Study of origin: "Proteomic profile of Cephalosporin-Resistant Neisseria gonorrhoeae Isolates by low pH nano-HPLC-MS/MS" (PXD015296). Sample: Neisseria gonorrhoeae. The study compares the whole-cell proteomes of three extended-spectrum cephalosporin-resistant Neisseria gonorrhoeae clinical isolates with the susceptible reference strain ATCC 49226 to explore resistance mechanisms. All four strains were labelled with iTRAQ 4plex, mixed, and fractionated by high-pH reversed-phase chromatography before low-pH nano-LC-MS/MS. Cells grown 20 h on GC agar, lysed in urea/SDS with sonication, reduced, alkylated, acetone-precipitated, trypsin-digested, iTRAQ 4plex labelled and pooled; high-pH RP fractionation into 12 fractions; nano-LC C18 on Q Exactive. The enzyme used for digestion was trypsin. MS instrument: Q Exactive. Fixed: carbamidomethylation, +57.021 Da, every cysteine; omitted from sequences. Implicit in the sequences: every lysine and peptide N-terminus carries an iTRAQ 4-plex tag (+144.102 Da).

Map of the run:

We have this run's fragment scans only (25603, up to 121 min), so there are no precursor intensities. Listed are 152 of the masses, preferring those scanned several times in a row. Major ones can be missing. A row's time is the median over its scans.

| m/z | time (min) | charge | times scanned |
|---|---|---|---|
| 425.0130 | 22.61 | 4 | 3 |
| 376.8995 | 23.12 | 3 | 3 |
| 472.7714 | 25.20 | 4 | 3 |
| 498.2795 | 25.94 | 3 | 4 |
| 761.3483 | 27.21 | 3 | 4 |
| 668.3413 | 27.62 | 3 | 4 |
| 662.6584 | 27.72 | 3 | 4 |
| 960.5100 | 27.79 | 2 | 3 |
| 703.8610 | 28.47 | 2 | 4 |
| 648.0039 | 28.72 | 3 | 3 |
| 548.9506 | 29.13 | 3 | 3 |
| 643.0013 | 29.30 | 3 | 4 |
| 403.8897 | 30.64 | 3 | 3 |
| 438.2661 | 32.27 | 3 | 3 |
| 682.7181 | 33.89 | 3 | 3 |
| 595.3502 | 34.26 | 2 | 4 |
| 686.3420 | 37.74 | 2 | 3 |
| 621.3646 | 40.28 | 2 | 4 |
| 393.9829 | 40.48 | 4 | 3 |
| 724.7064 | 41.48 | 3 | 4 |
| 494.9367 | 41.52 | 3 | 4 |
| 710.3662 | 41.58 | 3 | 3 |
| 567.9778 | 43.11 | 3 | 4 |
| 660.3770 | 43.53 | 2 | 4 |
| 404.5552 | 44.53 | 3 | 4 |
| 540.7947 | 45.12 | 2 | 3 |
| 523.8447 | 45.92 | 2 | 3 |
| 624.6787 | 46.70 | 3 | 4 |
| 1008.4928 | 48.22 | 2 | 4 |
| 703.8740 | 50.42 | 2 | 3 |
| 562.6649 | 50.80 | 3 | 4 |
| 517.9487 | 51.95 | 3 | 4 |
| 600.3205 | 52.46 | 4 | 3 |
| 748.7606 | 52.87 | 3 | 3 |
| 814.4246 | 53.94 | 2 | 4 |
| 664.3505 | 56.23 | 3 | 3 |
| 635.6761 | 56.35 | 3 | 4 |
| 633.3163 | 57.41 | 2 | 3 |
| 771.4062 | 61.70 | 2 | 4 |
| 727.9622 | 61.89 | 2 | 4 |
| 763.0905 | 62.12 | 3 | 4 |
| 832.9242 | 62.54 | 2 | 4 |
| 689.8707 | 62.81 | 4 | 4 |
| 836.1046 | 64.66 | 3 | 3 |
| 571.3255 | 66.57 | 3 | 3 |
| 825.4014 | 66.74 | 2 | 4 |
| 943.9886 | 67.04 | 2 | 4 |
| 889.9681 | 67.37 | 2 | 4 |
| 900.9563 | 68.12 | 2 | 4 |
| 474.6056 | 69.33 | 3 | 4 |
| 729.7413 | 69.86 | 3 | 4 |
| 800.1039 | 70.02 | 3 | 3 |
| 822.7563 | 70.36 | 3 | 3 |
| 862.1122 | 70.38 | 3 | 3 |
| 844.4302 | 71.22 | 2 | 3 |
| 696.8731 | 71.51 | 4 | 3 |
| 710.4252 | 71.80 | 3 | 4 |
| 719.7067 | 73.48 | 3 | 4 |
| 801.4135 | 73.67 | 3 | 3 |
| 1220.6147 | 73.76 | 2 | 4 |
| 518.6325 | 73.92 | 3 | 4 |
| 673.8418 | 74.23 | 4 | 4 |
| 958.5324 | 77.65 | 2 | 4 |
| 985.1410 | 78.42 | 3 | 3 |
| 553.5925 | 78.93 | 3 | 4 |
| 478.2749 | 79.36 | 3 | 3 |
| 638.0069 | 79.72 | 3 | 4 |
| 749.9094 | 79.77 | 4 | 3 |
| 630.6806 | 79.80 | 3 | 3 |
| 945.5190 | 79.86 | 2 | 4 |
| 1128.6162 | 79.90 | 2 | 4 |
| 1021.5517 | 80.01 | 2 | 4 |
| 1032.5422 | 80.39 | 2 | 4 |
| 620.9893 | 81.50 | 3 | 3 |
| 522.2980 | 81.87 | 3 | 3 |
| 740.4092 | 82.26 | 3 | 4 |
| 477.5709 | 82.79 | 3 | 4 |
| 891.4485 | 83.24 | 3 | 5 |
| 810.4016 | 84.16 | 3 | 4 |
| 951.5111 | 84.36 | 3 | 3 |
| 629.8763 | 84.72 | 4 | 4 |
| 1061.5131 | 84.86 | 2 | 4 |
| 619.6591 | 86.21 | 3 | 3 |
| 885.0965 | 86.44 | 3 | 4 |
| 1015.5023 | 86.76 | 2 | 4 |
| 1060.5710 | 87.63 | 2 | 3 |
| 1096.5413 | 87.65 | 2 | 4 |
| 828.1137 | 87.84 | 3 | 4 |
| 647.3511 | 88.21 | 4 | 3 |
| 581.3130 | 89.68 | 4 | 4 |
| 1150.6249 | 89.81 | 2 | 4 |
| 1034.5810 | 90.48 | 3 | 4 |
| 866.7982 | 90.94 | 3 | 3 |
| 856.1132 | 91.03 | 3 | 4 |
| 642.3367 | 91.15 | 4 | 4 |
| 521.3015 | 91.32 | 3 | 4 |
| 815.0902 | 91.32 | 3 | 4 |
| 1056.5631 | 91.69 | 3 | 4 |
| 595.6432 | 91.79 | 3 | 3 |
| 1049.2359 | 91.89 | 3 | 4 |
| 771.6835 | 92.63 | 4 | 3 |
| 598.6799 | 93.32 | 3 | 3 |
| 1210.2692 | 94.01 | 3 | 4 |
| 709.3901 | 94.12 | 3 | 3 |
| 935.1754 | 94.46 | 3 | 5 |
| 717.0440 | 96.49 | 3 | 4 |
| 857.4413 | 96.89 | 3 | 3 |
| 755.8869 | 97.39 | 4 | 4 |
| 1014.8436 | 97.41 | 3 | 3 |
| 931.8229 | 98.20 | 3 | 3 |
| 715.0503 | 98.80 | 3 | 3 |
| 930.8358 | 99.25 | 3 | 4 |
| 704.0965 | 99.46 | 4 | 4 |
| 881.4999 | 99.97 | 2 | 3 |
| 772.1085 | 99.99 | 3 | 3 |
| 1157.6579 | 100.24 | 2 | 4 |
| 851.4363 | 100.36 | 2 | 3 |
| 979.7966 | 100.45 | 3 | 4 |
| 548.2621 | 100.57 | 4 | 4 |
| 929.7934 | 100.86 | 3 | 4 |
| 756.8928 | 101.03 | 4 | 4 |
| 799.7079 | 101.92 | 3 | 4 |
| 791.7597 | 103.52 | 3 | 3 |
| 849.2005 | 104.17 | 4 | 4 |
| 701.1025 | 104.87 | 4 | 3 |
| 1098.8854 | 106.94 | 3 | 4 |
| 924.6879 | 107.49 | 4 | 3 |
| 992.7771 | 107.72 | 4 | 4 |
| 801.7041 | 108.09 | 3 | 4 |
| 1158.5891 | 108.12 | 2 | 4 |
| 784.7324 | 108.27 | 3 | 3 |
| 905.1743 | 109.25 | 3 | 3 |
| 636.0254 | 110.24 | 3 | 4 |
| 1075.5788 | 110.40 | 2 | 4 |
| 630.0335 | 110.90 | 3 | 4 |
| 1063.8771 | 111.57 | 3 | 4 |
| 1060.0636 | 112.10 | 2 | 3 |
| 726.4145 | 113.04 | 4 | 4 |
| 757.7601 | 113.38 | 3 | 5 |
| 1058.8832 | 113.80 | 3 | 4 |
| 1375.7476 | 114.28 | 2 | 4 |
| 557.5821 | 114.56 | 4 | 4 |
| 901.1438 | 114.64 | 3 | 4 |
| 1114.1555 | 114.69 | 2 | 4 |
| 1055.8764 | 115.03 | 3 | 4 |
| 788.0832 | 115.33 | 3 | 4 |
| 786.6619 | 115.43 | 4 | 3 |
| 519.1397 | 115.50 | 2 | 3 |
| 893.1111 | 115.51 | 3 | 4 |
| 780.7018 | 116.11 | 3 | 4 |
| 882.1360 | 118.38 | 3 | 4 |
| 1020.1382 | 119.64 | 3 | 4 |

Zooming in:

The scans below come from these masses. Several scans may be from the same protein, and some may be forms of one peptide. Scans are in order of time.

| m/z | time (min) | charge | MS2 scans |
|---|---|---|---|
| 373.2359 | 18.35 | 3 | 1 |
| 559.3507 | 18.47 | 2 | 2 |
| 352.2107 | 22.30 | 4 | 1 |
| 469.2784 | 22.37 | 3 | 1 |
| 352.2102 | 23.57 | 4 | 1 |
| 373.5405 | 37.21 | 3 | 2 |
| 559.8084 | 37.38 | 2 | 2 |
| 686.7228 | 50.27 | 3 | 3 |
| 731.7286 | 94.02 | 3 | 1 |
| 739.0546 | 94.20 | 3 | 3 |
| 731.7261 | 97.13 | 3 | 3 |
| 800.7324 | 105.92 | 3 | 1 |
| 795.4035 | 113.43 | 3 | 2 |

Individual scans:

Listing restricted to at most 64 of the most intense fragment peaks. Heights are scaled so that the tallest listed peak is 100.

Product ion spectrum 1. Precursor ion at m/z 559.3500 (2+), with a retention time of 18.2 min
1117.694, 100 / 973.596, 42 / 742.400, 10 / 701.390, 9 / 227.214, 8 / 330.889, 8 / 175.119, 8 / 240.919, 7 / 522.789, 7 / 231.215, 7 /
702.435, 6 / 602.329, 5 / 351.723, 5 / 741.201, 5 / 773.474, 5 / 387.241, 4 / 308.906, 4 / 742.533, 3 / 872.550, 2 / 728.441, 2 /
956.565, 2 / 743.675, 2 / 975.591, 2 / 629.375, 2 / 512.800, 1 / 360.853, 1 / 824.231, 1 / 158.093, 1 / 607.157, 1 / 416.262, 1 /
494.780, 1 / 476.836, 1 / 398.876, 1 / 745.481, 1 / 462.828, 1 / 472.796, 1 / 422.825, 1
Annotated peaks: 158.093 y1-NH3+, 175.119 y1+, 351.723 b4++, 387.241 b5++, 416.262 y4+, 602.329 y6+, 701.390 y7+, 702.435 b4+, 745.481 a5+, 773.474 b5+, 872.550 b6+, 1117.694 prec+
Matches: {"KVGEAVAR": "secure, 99%"}

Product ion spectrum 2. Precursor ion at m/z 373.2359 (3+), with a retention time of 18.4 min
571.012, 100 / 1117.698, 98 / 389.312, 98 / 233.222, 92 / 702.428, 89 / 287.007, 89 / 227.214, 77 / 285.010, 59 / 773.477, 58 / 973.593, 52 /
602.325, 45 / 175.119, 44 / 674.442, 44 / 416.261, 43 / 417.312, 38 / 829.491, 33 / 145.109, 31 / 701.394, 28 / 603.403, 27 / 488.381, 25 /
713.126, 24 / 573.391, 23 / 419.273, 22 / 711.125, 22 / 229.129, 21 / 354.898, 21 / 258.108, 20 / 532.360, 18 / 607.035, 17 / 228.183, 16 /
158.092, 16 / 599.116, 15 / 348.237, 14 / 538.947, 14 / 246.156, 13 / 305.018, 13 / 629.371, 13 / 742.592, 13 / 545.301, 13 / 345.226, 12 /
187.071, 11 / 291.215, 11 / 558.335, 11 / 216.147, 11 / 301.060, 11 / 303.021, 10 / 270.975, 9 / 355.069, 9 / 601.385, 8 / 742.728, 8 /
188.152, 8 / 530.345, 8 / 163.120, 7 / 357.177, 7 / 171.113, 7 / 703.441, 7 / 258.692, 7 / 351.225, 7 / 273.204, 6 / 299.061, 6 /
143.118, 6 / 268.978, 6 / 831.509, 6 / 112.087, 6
The same neutral mass as scan 1, at another charge and at about the same time. Shared peaks include that scan's b4+, b5+, y1+, y4+, y6+ and y7+.
Annotated peaks: 112.087 immonium R-NH3, 145.109 cleaved tag, 158.092 y1-NH3+, 175.119 y1+, 229.129 y2-NH3+, 246.156 y2+, 258.108 int(GEA), 258.692 b2++, 345.226 y3+, 357.177 int(VGEA), 389.312 a1+, 416.261 y4+, 417.312 b1+, 488.381 a2+, 545.301 y5+, 573.391 b3+, 602.325 y6+, 674.442 a4+, 701.394 y7+, 702.428 b4+, 773.477 b5+, 1117.698 prec+
Matches: {"KVGEAVAR": "secure, 99%"}

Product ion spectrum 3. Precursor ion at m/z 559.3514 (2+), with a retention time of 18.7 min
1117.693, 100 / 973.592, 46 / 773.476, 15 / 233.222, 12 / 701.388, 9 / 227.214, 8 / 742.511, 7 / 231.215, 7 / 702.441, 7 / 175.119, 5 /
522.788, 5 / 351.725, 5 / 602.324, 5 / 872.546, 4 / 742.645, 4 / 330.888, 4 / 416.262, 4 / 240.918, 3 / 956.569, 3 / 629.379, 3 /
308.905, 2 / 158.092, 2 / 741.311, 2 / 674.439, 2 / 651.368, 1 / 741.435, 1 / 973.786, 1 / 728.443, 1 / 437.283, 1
Same neutral mass as scan 2, in a different charge state and at about the same time. Shared peaks include that scan's b4+, b5+, y1+, y4+, y6+ and y7+.
Annotated peaks: 158.092 y1-NH3+, 175.119 y1+, 351.725 b4++, 416.262 y4+, 602.324 y6+, 701.388 y7+, 702.441 b4+, 773.476 b5+, 872.546 b6+, 1117.693 prec+
Matches: {"KVGEAVAR": "secure, 99%"}

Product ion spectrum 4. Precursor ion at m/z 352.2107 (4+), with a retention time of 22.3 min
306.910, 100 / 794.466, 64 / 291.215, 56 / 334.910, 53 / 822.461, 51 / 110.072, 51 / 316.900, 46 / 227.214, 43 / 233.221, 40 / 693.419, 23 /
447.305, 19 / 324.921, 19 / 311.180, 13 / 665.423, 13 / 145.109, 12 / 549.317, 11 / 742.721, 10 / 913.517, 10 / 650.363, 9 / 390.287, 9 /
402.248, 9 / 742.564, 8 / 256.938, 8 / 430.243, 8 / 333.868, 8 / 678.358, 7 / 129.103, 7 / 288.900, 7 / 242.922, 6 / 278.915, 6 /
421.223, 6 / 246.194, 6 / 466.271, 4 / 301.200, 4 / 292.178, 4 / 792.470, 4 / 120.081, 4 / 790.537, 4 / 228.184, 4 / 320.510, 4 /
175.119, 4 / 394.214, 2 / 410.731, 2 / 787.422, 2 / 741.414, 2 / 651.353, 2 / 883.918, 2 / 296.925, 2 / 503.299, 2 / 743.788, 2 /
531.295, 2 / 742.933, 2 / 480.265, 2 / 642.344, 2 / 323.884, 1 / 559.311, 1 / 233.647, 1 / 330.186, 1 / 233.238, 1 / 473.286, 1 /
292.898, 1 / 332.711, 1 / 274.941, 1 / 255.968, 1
Annotated peaks: 110.072 immonium H, 120.081 immonium F, 145.109 cleaved tag, 291.215 y1+, 292.178 b1+, 320.510 b5+++, 390.287 y2+, 421.223 b2+, 447.305 y3+, 480.265 b5++, 531.295 int(EKE), 549.317 y7-NH3++, 665.423 a3+, 693.419 b3+, 794.466 a4+, 822.461 b4+
Matches: {"FEKEHGVK": "secure, 99%"}

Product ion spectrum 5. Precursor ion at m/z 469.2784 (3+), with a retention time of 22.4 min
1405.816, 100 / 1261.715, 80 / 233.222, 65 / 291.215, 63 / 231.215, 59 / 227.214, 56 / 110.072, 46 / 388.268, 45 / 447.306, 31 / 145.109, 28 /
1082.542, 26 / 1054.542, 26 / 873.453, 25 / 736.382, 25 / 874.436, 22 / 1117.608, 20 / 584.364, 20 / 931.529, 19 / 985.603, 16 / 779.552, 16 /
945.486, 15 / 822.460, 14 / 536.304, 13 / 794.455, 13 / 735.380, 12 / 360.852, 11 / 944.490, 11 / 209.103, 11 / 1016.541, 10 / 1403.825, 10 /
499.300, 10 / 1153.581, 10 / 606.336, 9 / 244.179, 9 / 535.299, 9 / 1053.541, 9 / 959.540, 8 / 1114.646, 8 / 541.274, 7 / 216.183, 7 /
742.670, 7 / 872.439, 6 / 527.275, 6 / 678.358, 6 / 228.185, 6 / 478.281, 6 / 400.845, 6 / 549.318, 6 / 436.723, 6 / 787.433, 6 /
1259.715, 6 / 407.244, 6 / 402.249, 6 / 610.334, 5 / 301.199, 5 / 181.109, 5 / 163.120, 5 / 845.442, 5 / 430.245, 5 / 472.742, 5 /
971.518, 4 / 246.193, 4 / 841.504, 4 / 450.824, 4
The same neutral mass as scan 4, at another charge and at about the same time. Recurring here: scan 4's b4+, y1+ and y3+.
Annotated peaks: 110.072 immonium H, 145.109 cleaved tag, 291.215 y1+, 447.306 y3+, 549.318 y7-NH3++, 584.364 y4+, 822.460 b4+, 985.603 y6+, 1016.541 b6+, 1114.646 y7+, 1405.816 prec+
Matches: {"FEKEHGVK": "secure, 99%"}

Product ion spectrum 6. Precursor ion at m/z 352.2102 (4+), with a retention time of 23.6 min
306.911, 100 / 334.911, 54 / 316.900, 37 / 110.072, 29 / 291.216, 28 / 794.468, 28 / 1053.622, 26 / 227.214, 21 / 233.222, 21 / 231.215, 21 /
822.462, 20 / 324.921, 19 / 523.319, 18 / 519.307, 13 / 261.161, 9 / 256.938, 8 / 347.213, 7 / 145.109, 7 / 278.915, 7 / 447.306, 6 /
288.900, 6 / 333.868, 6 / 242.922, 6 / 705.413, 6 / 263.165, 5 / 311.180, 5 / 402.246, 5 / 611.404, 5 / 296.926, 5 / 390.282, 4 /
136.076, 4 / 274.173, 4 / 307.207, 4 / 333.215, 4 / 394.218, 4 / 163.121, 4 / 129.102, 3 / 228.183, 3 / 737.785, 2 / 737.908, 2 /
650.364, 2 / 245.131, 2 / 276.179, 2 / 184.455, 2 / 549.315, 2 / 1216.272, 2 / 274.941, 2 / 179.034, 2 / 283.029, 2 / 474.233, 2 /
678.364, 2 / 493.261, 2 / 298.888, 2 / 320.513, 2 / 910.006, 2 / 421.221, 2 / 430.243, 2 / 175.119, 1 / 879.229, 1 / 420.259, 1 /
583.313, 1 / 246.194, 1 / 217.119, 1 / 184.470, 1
The same neutral mass as scan 5, in a different charge state. Shared peaks include scan 5's b4+, y1+ and y3+.
Annotated peaks: 110.072 immonium H, 145.109 cleaved tag, 291.216 y1+, 320.513 b5+++, 347.213 b3++, 390.282 y2+, 421.221 b2+, 447.306 y3+, 549.315 y7-NH3++, 794.468 a4+, 822.462 b4+
Matches: {"FEKEHGVK": "secure, 99%"}

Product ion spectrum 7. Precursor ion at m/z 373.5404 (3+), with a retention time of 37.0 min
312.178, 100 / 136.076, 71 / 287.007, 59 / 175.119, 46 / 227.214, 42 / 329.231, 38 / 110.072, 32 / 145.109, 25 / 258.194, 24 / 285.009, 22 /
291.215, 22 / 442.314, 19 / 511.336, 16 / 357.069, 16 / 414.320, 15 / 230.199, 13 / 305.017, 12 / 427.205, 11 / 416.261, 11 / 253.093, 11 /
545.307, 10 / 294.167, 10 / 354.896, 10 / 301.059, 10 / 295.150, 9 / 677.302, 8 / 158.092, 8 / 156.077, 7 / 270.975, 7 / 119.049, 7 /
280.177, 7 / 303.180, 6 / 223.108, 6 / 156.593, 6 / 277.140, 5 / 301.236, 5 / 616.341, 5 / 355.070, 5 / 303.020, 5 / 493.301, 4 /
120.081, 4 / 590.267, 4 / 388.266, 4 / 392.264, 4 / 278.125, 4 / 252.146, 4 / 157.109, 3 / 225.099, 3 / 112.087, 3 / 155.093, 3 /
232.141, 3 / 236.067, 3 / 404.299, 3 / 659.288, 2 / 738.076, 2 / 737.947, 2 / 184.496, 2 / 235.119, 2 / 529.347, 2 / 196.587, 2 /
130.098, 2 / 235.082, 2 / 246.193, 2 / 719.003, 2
Annotated peaks: 110.072 immonium H, 112.087 immonium R-NH3, 136.076 immonium Y, 145.109 cleaved tag, 156.593 y2++, 157.109 y1-H2O+, 158.092 y1-NH3+, 175.119 y1+, 225.099 int(DH-CO), 230.199 a1+, 253.093 int(DH), 258.194 b1+, 294.167 y2-H2O+, 295.150 y2-NH3+, 301.236 a2+, 312.178 y2+, 329.231 b2+, 414.320 a3+, 427.205 y3+, 442.314 b3+, 511.336 b4-H2O+, 529.347 b4+, 590.267 y4+, 659.288 y5-H2O+, 677.302 y5+
Matches: {"LALSYDHR": "secure, 99%"}

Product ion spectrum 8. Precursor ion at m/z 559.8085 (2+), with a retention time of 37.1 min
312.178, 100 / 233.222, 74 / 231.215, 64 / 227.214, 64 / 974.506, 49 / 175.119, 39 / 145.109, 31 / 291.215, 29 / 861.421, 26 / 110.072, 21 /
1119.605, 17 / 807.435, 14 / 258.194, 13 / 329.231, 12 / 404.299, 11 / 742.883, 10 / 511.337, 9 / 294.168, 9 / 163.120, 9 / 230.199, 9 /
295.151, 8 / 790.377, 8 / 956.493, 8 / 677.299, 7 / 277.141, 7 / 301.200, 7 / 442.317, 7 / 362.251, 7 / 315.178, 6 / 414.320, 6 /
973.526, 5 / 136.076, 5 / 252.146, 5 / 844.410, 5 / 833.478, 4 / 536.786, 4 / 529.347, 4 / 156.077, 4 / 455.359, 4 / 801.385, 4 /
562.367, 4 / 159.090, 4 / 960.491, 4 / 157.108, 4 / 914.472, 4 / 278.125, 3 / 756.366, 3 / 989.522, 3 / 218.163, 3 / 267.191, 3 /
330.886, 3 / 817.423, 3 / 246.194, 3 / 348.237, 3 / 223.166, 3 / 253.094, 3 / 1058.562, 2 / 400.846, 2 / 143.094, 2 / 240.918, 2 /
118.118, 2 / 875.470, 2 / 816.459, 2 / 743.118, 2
Same neutral mass as scan 7, at another charge and at about the same time. Shared peaks include that scan's b1+, b2+, b3+, b4+, y1+, y2+ and y5+.
Annotated peaks: 110.072 immonium H, 136.076 immonium Y, 145.109 cleaved tag, 157.108 y1-H2O+, 175.119 y1+, 230.199 a1+, 258.194 b1+, 294.168 y2-H2O+, 295.151 y2-NH3+, 312.178 y2+, 329.231 b2+, 414.320 a3+, 442.317 b3+, 511.337 b4-H2O+, 529.347 b4+, 677.299 y5+, 790.377 y6+, 807.435 b6+, 861.421 y7+
Matches: {"LALSYDHR": "secure, 99%"}

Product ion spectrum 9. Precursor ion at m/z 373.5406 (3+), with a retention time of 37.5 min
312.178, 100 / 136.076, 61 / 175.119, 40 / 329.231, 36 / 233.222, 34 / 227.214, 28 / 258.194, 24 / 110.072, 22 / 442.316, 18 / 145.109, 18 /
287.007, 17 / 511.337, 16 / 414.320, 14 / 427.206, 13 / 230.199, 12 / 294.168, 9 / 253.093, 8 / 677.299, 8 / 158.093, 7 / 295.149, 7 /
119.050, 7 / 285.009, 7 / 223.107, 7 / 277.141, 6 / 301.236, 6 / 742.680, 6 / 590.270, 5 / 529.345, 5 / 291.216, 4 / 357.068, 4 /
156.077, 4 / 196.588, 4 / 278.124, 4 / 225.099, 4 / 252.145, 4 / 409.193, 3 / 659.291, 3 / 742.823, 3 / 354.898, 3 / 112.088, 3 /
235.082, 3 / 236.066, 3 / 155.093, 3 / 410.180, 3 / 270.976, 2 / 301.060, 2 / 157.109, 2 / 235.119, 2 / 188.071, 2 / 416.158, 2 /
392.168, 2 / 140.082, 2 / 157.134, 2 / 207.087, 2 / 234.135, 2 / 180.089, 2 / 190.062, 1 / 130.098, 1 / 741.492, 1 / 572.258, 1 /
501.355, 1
The same precursor as scan 7. Shared peaks include that scan's b2+, b3+, b4+, y1+, y2+, y3+, y4+ and y5+.
Annotated peaks: 110.072 immonium H, 112.088 immonium R-NH3, 136.076 immonium Y, 145.109 cleaved tag, 157.109 y1-H2O+, 158.093 y1-NH3+, 175.119 y1+, 225.099 int(DH-CO), 230.199 a1+, 253.093 int(DH), 258.194 b1+, 294.168 y2-H2O+, 295.149 y2-NH3+, 301.236 a2+, 312.178 y2+, 329.231 b2+, 409.193 y3-H2O+, 410.180 y3-NH3+, 414.320 a3+, 416.158 int(YDH), 427.206 y3+, 442.316 b3+, 501.355 a4+, 511.337 b4-H2O+, 529.345 b4+, 572.258 y4-H2O+, 590.270 y4+, 659.291 y5-H2O+, 677.299 y5+
Matches: {"LALSYDHR": "secure, 99%"}

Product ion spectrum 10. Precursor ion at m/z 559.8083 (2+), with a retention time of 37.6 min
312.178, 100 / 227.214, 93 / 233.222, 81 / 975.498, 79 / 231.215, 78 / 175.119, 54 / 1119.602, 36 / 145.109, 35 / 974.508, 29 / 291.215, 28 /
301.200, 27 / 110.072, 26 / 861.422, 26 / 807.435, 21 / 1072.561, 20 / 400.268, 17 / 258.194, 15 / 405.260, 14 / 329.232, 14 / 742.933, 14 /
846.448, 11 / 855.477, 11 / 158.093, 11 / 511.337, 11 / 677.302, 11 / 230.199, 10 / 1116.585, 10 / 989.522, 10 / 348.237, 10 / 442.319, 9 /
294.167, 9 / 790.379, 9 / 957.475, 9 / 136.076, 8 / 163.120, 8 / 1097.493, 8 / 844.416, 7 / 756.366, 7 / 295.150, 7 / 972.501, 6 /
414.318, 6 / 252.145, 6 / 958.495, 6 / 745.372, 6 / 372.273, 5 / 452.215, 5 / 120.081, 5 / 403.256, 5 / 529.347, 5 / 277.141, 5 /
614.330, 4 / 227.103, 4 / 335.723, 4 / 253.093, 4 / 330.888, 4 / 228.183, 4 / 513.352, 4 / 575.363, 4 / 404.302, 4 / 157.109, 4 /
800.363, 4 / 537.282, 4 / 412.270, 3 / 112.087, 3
The same precursor as scan 8. Shared peaks include scan 8's b3+, b4+, b6+, y1+, y2+, y5+, y6+ and y7+.
Annotated peaks: 110.072 immonium H, 112.087 immonium R-NH3, 136.076 immonium Y, 145.109 cleaved tag, 157.109 y1-H2O+, 158.093 y1-NH3+, 175.119 y1+, 230.199 a1+, 258.194 b1+, 294.167 y2-H2O+, 295.150 y2-NH3+, 312.178 y2+, 329.232 b2+, 414.318 a3+, 442.319 b3+, 511.337 b4-H2O+, 529.347 b4+, 677.302 y5+, 790.379 y6+, 807.435 b6+, 861.422 y7+
Matches: {"LALSYDHR": "secure, 99%"}

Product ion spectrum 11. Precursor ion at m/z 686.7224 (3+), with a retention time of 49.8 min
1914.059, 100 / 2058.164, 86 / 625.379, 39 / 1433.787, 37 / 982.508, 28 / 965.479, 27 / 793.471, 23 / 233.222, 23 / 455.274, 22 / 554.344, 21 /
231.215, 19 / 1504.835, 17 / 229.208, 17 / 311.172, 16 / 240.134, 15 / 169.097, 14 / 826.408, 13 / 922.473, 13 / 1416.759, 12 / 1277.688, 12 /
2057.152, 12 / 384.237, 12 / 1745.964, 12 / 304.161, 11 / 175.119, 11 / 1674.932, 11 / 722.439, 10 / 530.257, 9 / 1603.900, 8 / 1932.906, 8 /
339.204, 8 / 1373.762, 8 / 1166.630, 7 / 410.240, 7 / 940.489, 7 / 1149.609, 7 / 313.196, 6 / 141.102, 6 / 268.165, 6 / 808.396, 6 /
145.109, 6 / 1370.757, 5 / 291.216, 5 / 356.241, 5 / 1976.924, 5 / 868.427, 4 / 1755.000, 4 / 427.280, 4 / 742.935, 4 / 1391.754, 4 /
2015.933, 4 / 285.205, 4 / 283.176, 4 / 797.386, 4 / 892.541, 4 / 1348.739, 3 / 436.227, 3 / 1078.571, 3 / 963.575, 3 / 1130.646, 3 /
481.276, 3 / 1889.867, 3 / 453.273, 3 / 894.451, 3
Annotated peaks: 141.102 int(AP-CO), 145.109 cleaved tag, 169.097 int(AP), 175.119 y1+, 240.134 int(APA), 268.165 int(VAP), 285.205 a2+, 304.161 y2+, 313.196 b2+, 339.204 int(AVAP), 356.241 a3+, 384.237 b3+, 427.280 a4+, 455.274 b4+, 530.257 y4+, 554.344 b5+, 625.379 b6+, 722.439 b7+, 793.471 b8+, 797.386 y7-NH3+, 868.427 y8-NH3+, 892.541 b9+, 963.575 b10+, 965.479 y9-NH3+, 982.508 y9+, 1078.571 y10-NH3+, 1149.609 y11-NH3+, 1166.630 y11+, 1416.759 y14-NH3+, 1433.787 y14+, 1504.835 y15+, 1603.900 y16+, 1674.932 y17+, 1745.964 y18+, 1755.000 b18+, 2058.164 prec+
Matches: {"PAAAVAPAVALPAGARPEER": "secure, 99%"}

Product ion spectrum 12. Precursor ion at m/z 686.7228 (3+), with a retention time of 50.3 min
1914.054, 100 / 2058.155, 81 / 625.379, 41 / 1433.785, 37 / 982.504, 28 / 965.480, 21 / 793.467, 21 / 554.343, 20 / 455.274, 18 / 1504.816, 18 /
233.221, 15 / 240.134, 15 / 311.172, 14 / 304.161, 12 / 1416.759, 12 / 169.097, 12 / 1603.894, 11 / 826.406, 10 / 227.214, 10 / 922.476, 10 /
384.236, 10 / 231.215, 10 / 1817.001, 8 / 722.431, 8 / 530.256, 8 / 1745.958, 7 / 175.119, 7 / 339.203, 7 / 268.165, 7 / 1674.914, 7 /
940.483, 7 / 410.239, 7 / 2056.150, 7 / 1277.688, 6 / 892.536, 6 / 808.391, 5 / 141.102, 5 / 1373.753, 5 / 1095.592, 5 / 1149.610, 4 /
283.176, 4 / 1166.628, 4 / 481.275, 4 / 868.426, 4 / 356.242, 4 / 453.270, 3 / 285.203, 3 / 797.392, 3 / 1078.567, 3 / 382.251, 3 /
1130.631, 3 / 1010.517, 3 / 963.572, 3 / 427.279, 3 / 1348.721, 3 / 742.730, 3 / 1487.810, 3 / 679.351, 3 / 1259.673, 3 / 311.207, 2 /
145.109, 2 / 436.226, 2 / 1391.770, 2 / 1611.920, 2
The same precursor as scan 11. Shared peaks include scan 11's y4+, y9+, y11+, y14+, y15+, y16+, y17+ and y18+.
Annotated peaks: 141.102 int(AP-CO), 145.109 cleaved tag, 169.097 int(AP), 175.119 y1+, 240.134 int(APA), 268.165 int(VAP), 285.203 a2+, 304.161 y2+, 339.203 int(AVAP), 356.242 a3+, 384.236 b3+, 427.279 a4+, 455.274 b4+, 530.256 y4+, 554.343 b5+, 625.379 b6+, 722.431 b7+, 793.467 b8+, 797.392 y7-NH3+, 868.426 y8-NH3+, 892.536 b9+, 963.572 b10+, 965.480 y9-NH3+, 982.504 y9+, 1078.567 y10-NH3+, 1095.592 y10+, 1149.610 y11-NH3+, 1166.628 y11+, 1416.759 y14-NH3+, 1433.785 y14+, 1504.816 y15+, 1603.894 y16+, 1674.914 y17+, 1745.958 y18+, 1817.001 y19+, 2058.155 prec+
Matches: {"PAAAVAPAVALPAGARPEER": "secure, 99%"}

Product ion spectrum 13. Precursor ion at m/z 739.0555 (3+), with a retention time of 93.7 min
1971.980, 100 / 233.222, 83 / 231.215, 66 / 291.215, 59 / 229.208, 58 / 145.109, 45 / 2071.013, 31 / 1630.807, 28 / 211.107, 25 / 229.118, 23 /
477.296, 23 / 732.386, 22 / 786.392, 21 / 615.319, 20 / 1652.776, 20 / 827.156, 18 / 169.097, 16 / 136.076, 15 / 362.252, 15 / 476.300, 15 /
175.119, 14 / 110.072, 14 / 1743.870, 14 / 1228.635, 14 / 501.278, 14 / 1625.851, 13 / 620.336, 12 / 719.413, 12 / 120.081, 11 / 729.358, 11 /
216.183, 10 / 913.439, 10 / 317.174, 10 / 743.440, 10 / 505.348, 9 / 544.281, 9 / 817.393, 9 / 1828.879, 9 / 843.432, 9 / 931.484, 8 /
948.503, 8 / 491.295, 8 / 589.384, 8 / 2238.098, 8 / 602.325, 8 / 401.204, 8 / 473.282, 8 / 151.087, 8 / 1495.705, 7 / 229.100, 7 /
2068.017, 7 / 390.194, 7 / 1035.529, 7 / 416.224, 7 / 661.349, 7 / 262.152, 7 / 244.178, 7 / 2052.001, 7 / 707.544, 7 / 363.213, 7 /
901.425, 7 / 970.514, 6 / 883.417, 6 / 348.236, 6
Annotated peaks: 145.109 cleaved tag, 216.183 a1+, 244.178 b1+, 291.215 y1+, 477.296 y2+, 719.413 y4+, 1228.635 y9+, 1630.807 y13+, 1743.870 y14+, 1971.980 y16+
Matches: {"VPMLSESVSEGTLLEWK + a sodium ion in place of a proton (+21.982 Da) (site open)": "outside chance, 30%"}

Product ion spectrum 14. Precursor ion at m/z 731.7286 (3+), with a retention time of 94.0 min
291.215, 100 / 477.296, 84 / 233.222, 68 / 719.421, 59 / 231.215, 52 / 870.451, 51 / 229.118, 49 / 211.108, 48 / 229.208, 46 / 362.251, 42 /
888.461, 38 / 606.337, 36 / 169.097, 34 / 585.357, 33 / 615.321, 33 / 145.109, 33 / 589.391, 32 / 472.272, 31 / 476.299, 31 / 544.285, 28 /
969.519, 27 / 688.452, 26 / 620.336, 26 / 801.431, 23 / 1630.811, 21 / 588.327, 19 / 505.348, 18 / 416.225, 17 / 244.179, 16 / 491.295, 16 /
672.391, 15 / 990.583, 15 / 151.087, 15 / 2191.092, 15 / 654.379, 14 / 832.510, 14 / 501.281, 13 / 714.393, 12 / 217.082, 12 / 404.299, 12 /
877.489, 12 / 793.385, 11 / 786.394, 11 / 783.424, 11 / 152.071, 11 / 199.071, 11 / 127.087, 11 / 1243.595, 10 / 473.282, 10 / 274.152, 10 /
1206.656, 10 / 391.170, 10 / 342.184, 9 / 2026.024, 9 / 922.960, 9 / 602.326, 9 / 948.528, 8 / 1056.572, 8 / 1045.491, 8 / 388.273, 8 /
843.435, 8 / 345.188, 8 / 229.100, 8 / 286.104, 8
Annotated peaks: 145.109 cleaved tag, 199.071 int(SE-H2O), 217.082 int(SE), 229.100 int(PM), 244.179 b1+, 291.215 y1+, 342.184 int(PML), 472.272 b3+, 477.296 y2+, 585.357 b4+, 588.327 y3-H2O+, 606.337 y3+, 654.379 b5-H2O+, 672.391 b5+, 719.421 y4+, 783.424 b6-H2O+, 801.431 b6+, 832.510 y5+, 870.451 b7-H2O+, 888.461 b7+, 969.519 b8-H2O+, 990.583 y7+, 1206.656 y9+
Matches: {"VPMLSESVSEGTLLEWK": "secure, 99%"}

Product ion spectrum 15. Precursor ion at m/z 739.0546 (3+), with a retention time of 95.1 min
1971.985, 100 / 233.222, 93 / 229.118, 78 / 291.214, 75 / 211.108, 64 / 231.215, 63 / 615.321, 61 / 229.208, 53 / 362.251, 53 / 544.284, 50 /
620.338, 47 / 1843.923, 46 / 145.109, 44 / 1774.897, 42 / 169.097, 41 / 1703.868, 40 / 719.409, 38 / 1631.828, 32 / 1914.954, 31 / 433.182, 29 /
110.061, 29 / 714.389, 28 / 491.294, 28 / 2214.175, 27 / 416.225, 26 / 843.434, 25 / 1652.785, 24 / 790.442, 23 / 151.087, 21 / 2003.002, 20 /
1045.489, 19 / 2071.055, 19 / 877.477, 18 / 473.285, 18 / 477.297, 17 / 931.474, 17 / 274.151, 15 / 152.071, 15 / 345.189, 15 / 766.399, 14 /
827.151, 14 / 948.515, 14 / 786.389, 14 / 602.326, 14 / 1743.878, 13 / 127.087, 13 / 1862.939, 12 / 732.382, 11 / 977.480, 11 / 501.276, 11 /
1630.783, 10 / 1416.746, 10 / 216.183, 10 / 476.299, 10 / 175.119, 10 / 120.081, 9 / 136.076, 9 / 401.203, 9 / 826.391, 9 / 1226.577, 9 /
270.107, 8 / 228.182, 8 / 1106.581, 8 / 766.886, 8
Annotated peaks: 145.109 cleaved tag, 291.214 y1+
Matches: {"PNLTSHSSCTRARTNPK": "outside chance, 25%", "VPMLSESVSEGTLLEWK with a sodium ion in place of a proton (+21.982 Da) (unlocalised)": "outside chance, 20%"}
The fragments do not clearly separate these candidates.

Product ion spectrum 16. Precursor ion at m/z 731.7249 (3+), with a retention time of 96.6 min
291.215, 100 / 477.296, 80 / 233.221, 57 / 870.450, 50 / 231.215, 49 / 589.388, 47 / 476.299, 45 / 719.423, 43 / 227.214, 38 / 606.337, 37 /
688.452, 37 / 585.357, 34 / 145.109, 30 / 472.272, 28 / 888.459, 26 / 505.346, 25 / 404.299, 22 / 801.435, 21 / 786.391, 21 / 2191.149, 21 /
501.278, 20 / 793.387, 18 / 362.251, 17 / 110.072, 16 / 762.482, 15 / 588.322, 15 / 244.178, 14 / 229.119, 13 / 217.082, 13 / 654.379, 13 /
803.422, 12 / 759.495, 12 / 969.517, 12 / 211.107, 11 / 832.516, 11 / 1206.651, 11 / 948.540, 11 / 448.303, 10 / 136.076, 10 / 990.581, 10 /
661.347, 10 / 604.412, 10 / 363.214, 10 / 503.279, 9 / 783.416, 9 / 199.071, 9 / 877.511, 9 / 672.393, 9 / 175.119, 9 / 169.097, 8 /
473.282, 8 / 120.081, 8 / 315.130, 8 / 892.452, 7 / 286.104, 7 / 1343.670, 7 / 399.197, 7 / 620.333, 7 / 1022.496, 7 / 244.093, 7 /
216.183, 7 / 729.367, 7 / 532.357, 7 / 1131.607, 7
Same precursor as scan 14, but 3 min later. Shared peaks include scan 14's b7+, y1+, y2+, y3+, y4+, y5+, y7+ and y9+.
Annotated peaks: 145.109 cleaved tag, 199.071 int(SE-H2O), 216.183 a1+, 217.082 int(SE), 244.178 b1+, 291.215 y1+, 472.272 b3+, 477.296 y2+, 585.357 b4+, 588.322 y3-H2O+, 606.337 y3+, 654.379 b5-H2O+, 672.393 b5+, 719.423 y4+, 783.416 b6-H2O+, 801.435 b6+, 832.516 y5+, 870.450 b7-H2O+, 888.459 b7+, 969.517 b8-H2O+, 990.581 y7+, 1206.651 y9+, 1343.670 b12-H2O+
Matches: {"VPMLSESVSEGTLLEWK": "probable, 90%"}
Likely also present: FALIVAQDELADGTVTLK/3 at m/z 731.42, with 363.214 b2+, 404.299 y2+, 476.299 b3+, 505.346 y3+, 589.388 b4+, 688.452 b5+, 759.495 b6+, 762.482 y6+, 877.511 y7+

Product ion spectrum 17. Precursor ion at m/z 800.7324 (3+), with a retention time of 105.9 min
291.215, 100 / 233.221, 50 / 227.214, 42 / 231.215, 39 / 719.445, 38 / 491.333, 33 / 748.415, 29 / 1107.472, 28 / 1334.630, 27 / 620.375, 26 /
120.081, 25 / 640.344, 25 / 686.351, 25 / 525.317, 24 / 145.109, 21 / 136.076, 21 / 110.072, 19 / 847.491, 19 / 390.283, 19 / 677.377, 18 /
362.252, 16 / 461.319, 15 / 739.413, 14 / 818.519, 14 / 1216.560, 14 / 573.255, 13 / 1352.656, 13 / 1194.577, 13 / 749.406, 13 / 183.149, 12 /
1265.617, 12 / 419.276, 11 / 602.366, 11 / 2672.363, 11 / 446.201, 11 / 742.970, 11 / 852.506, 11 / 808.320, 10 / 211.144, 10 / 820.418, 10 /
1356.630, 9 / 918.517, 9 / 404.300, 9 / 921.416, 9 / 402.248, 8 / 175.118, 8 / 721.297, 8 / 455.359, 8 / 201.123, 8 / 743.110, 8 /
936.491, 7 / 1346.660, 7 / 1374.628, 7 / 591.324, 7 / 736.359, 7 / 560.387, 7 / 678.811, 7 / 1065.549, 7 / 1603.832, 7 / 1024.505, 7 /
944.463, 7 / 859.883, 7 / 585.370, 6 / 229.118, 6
Annotated peaks: 136.076 immonium Y, 145.109 cleaved tag, 291.215 y1+, 362.252 y2+, 446.201 b3+, 525.317 y3+, 640.344 y4+, 721.297 b5+, 739.413 y5+, 808.320 b6+, 852.506 y6+, 921.416 b7+, 1107.472 b9+
Matches: {"DADQM(+15.99)SIADIEQAIVDYAK": "secure, 99%"}

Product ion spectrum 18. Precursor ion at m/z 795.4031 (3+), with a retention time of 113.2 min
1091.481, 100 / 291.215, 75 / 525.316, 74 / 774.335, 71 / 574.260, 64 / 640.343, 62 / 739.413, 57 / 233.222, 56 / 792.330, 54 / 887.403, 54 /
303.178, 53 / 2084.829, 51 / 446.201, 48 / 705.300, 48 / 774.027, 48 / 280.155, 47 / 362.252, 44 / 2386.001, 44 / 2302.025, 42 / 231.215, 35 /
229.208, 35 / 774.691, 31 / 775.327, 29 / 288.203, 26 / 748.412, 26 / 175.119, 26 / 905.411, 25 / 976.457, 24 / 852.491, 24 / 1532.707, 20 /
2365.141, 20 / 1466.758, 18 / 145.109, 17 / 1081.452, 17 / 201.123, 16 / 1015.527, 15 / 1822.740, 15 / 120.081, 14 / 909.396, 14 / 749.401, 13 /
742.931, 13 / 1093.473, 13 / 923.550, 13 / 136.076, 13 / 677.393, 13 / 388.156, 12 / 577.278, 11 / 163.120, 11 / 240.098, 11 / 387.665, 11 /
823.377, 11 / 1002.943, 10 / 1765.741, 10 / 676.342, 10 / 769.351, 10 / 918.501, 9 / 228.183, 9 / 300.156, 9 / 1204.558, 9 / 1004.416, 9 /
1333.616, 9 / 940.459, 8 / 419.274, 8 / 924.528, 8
Against scan 17, this peptide measures about 15.99 Da lighter. The peaks in common include that scan's b3+, y1+, y2+, y3+, y4+, y5+ and y6+. Shifted by that mass: scan 17's b5+ to 705.300, b6+ to 792.330, b7+ to 905.411, b9+ to 1091.481.
Annotated peaks: 136.076 immonium Y, 145.109 cleaved tag, 201.123 int(SI), 291.215 y1+, 300.156 int(IAD), 303.178 a2+, 362.252 y2+, 446.201 b3+, 525.316 y3+, 574.260 b4+, 640.343 y4+, 705.300 b5+, 739.413 y5+, 792.330 b6+, 852.491 y6+, 887.403 b7-H2O+, 905.411 b7+, 976.457 b8+, 1091.481 b9+, 1204.558 b10+, 1333.616 b11+, 1532.707 b13+
Matches: {"DADQMSIADIEQAIVDYAK": "secure, 99%"}

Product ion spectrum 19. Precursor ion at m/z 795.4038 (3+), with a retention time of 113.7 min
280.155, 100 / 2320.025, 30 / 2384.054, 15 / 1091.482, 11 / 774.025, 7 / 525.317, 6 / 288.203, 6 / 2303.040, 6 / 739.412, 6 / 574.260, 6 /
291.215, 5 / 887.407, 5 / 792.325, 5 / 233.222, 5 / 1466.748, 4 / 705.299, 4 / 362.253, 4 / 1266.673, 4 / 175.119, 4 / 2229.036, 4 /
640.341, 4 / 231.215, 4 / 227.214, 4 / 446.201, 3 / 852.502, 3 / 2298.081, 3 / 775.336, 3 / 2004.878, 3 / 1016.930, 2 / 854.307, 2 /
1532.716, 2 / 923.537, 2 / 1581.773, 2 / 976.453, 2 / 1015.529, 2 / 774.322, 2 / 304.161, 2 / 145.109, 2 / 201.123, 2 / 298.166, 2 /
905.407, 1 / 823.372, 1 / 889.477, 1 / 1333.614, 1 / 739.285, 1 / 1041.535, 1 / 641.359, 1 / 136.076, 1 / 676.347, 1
Same precursor as scan 18. The peaks in common include that scan's b11+, b13+, y1+, y2+, y3+, y4+, y5+ and y6+.
Annotated peaks: 136.076 immonium Y, 145.109 cleaved tag, 291.215 y1+, 362.253 y2+, 446.201 b3+, 525.317 y3+, 574.260 b4+, 640.341 y4+, 705.299 b5+, 739.412 y5+, 774.322 b6-H2O+, 792.325 b6+, 852.502 y6+, 887.407 b7-H2O+, 905.407 b7+, 923.537 y7+, 976.453 b8+, 1091.482 b9+, 1333.614 b11+, 1532.716 b13+
Matches: {"DADQMSIADIEQAIVDYAK": "secure, 99%"}

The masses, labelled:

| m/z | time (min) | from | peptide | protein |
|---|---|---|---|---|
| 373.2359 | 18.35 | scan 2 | KVGEAVAR | sucB |
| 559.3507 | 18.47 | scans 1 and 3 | KVGEAVAR | sucB |
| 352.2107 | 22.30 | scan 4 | FEKEHGVK | sucB |
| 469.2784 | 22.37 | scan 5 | FEKEHGVK | sucB |
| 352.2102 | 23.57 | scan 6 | FEKEHGVK | sucB |
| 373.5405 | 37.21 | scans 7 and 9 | LALSYDHR | sucB |
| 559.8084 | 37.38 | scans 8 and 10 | LALSYDHR | sucB |
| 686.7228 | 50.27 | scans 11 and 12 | PAAAVAPAVALPAGARPEER | sucB |
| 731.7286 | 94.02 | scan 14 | VPMLSESVSEGTLLEWK | sucB |
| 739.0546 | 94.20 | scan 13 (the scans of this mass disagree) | VPMLSESVSEGTLLEWK with a sodium ion in place of a proton (+21.982 Da) (unlocalised) (only a guess) | sucB, if the peptide is right |
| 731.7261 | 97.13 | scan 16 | VPMLSESVSEGTLLEWK | sucB |
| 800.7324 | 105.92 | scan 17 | DADQM(+15.99)SIADIEQAIVDYAK | sucB |
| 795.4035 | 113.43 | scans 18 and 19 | DADQMSIADIEQAIVDYAK | sucB |

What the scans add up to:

- Scans 1, 2, 3, 4, 5, 6, 7, 8, 9, 10, 11, 12, 14, 16, 17, 18 and 19: 6 peptides of Dihydrolipoyllysine-residue succinyltransferase component of 2-oxoglutarate dehydrogenase complex (sucB, A0AB74EBA8). These scans cover residues 7-23, 25-32, 147-166, 212-219, 274-292 and 358-365 of its 393 residues. Scan 13 may belong here too.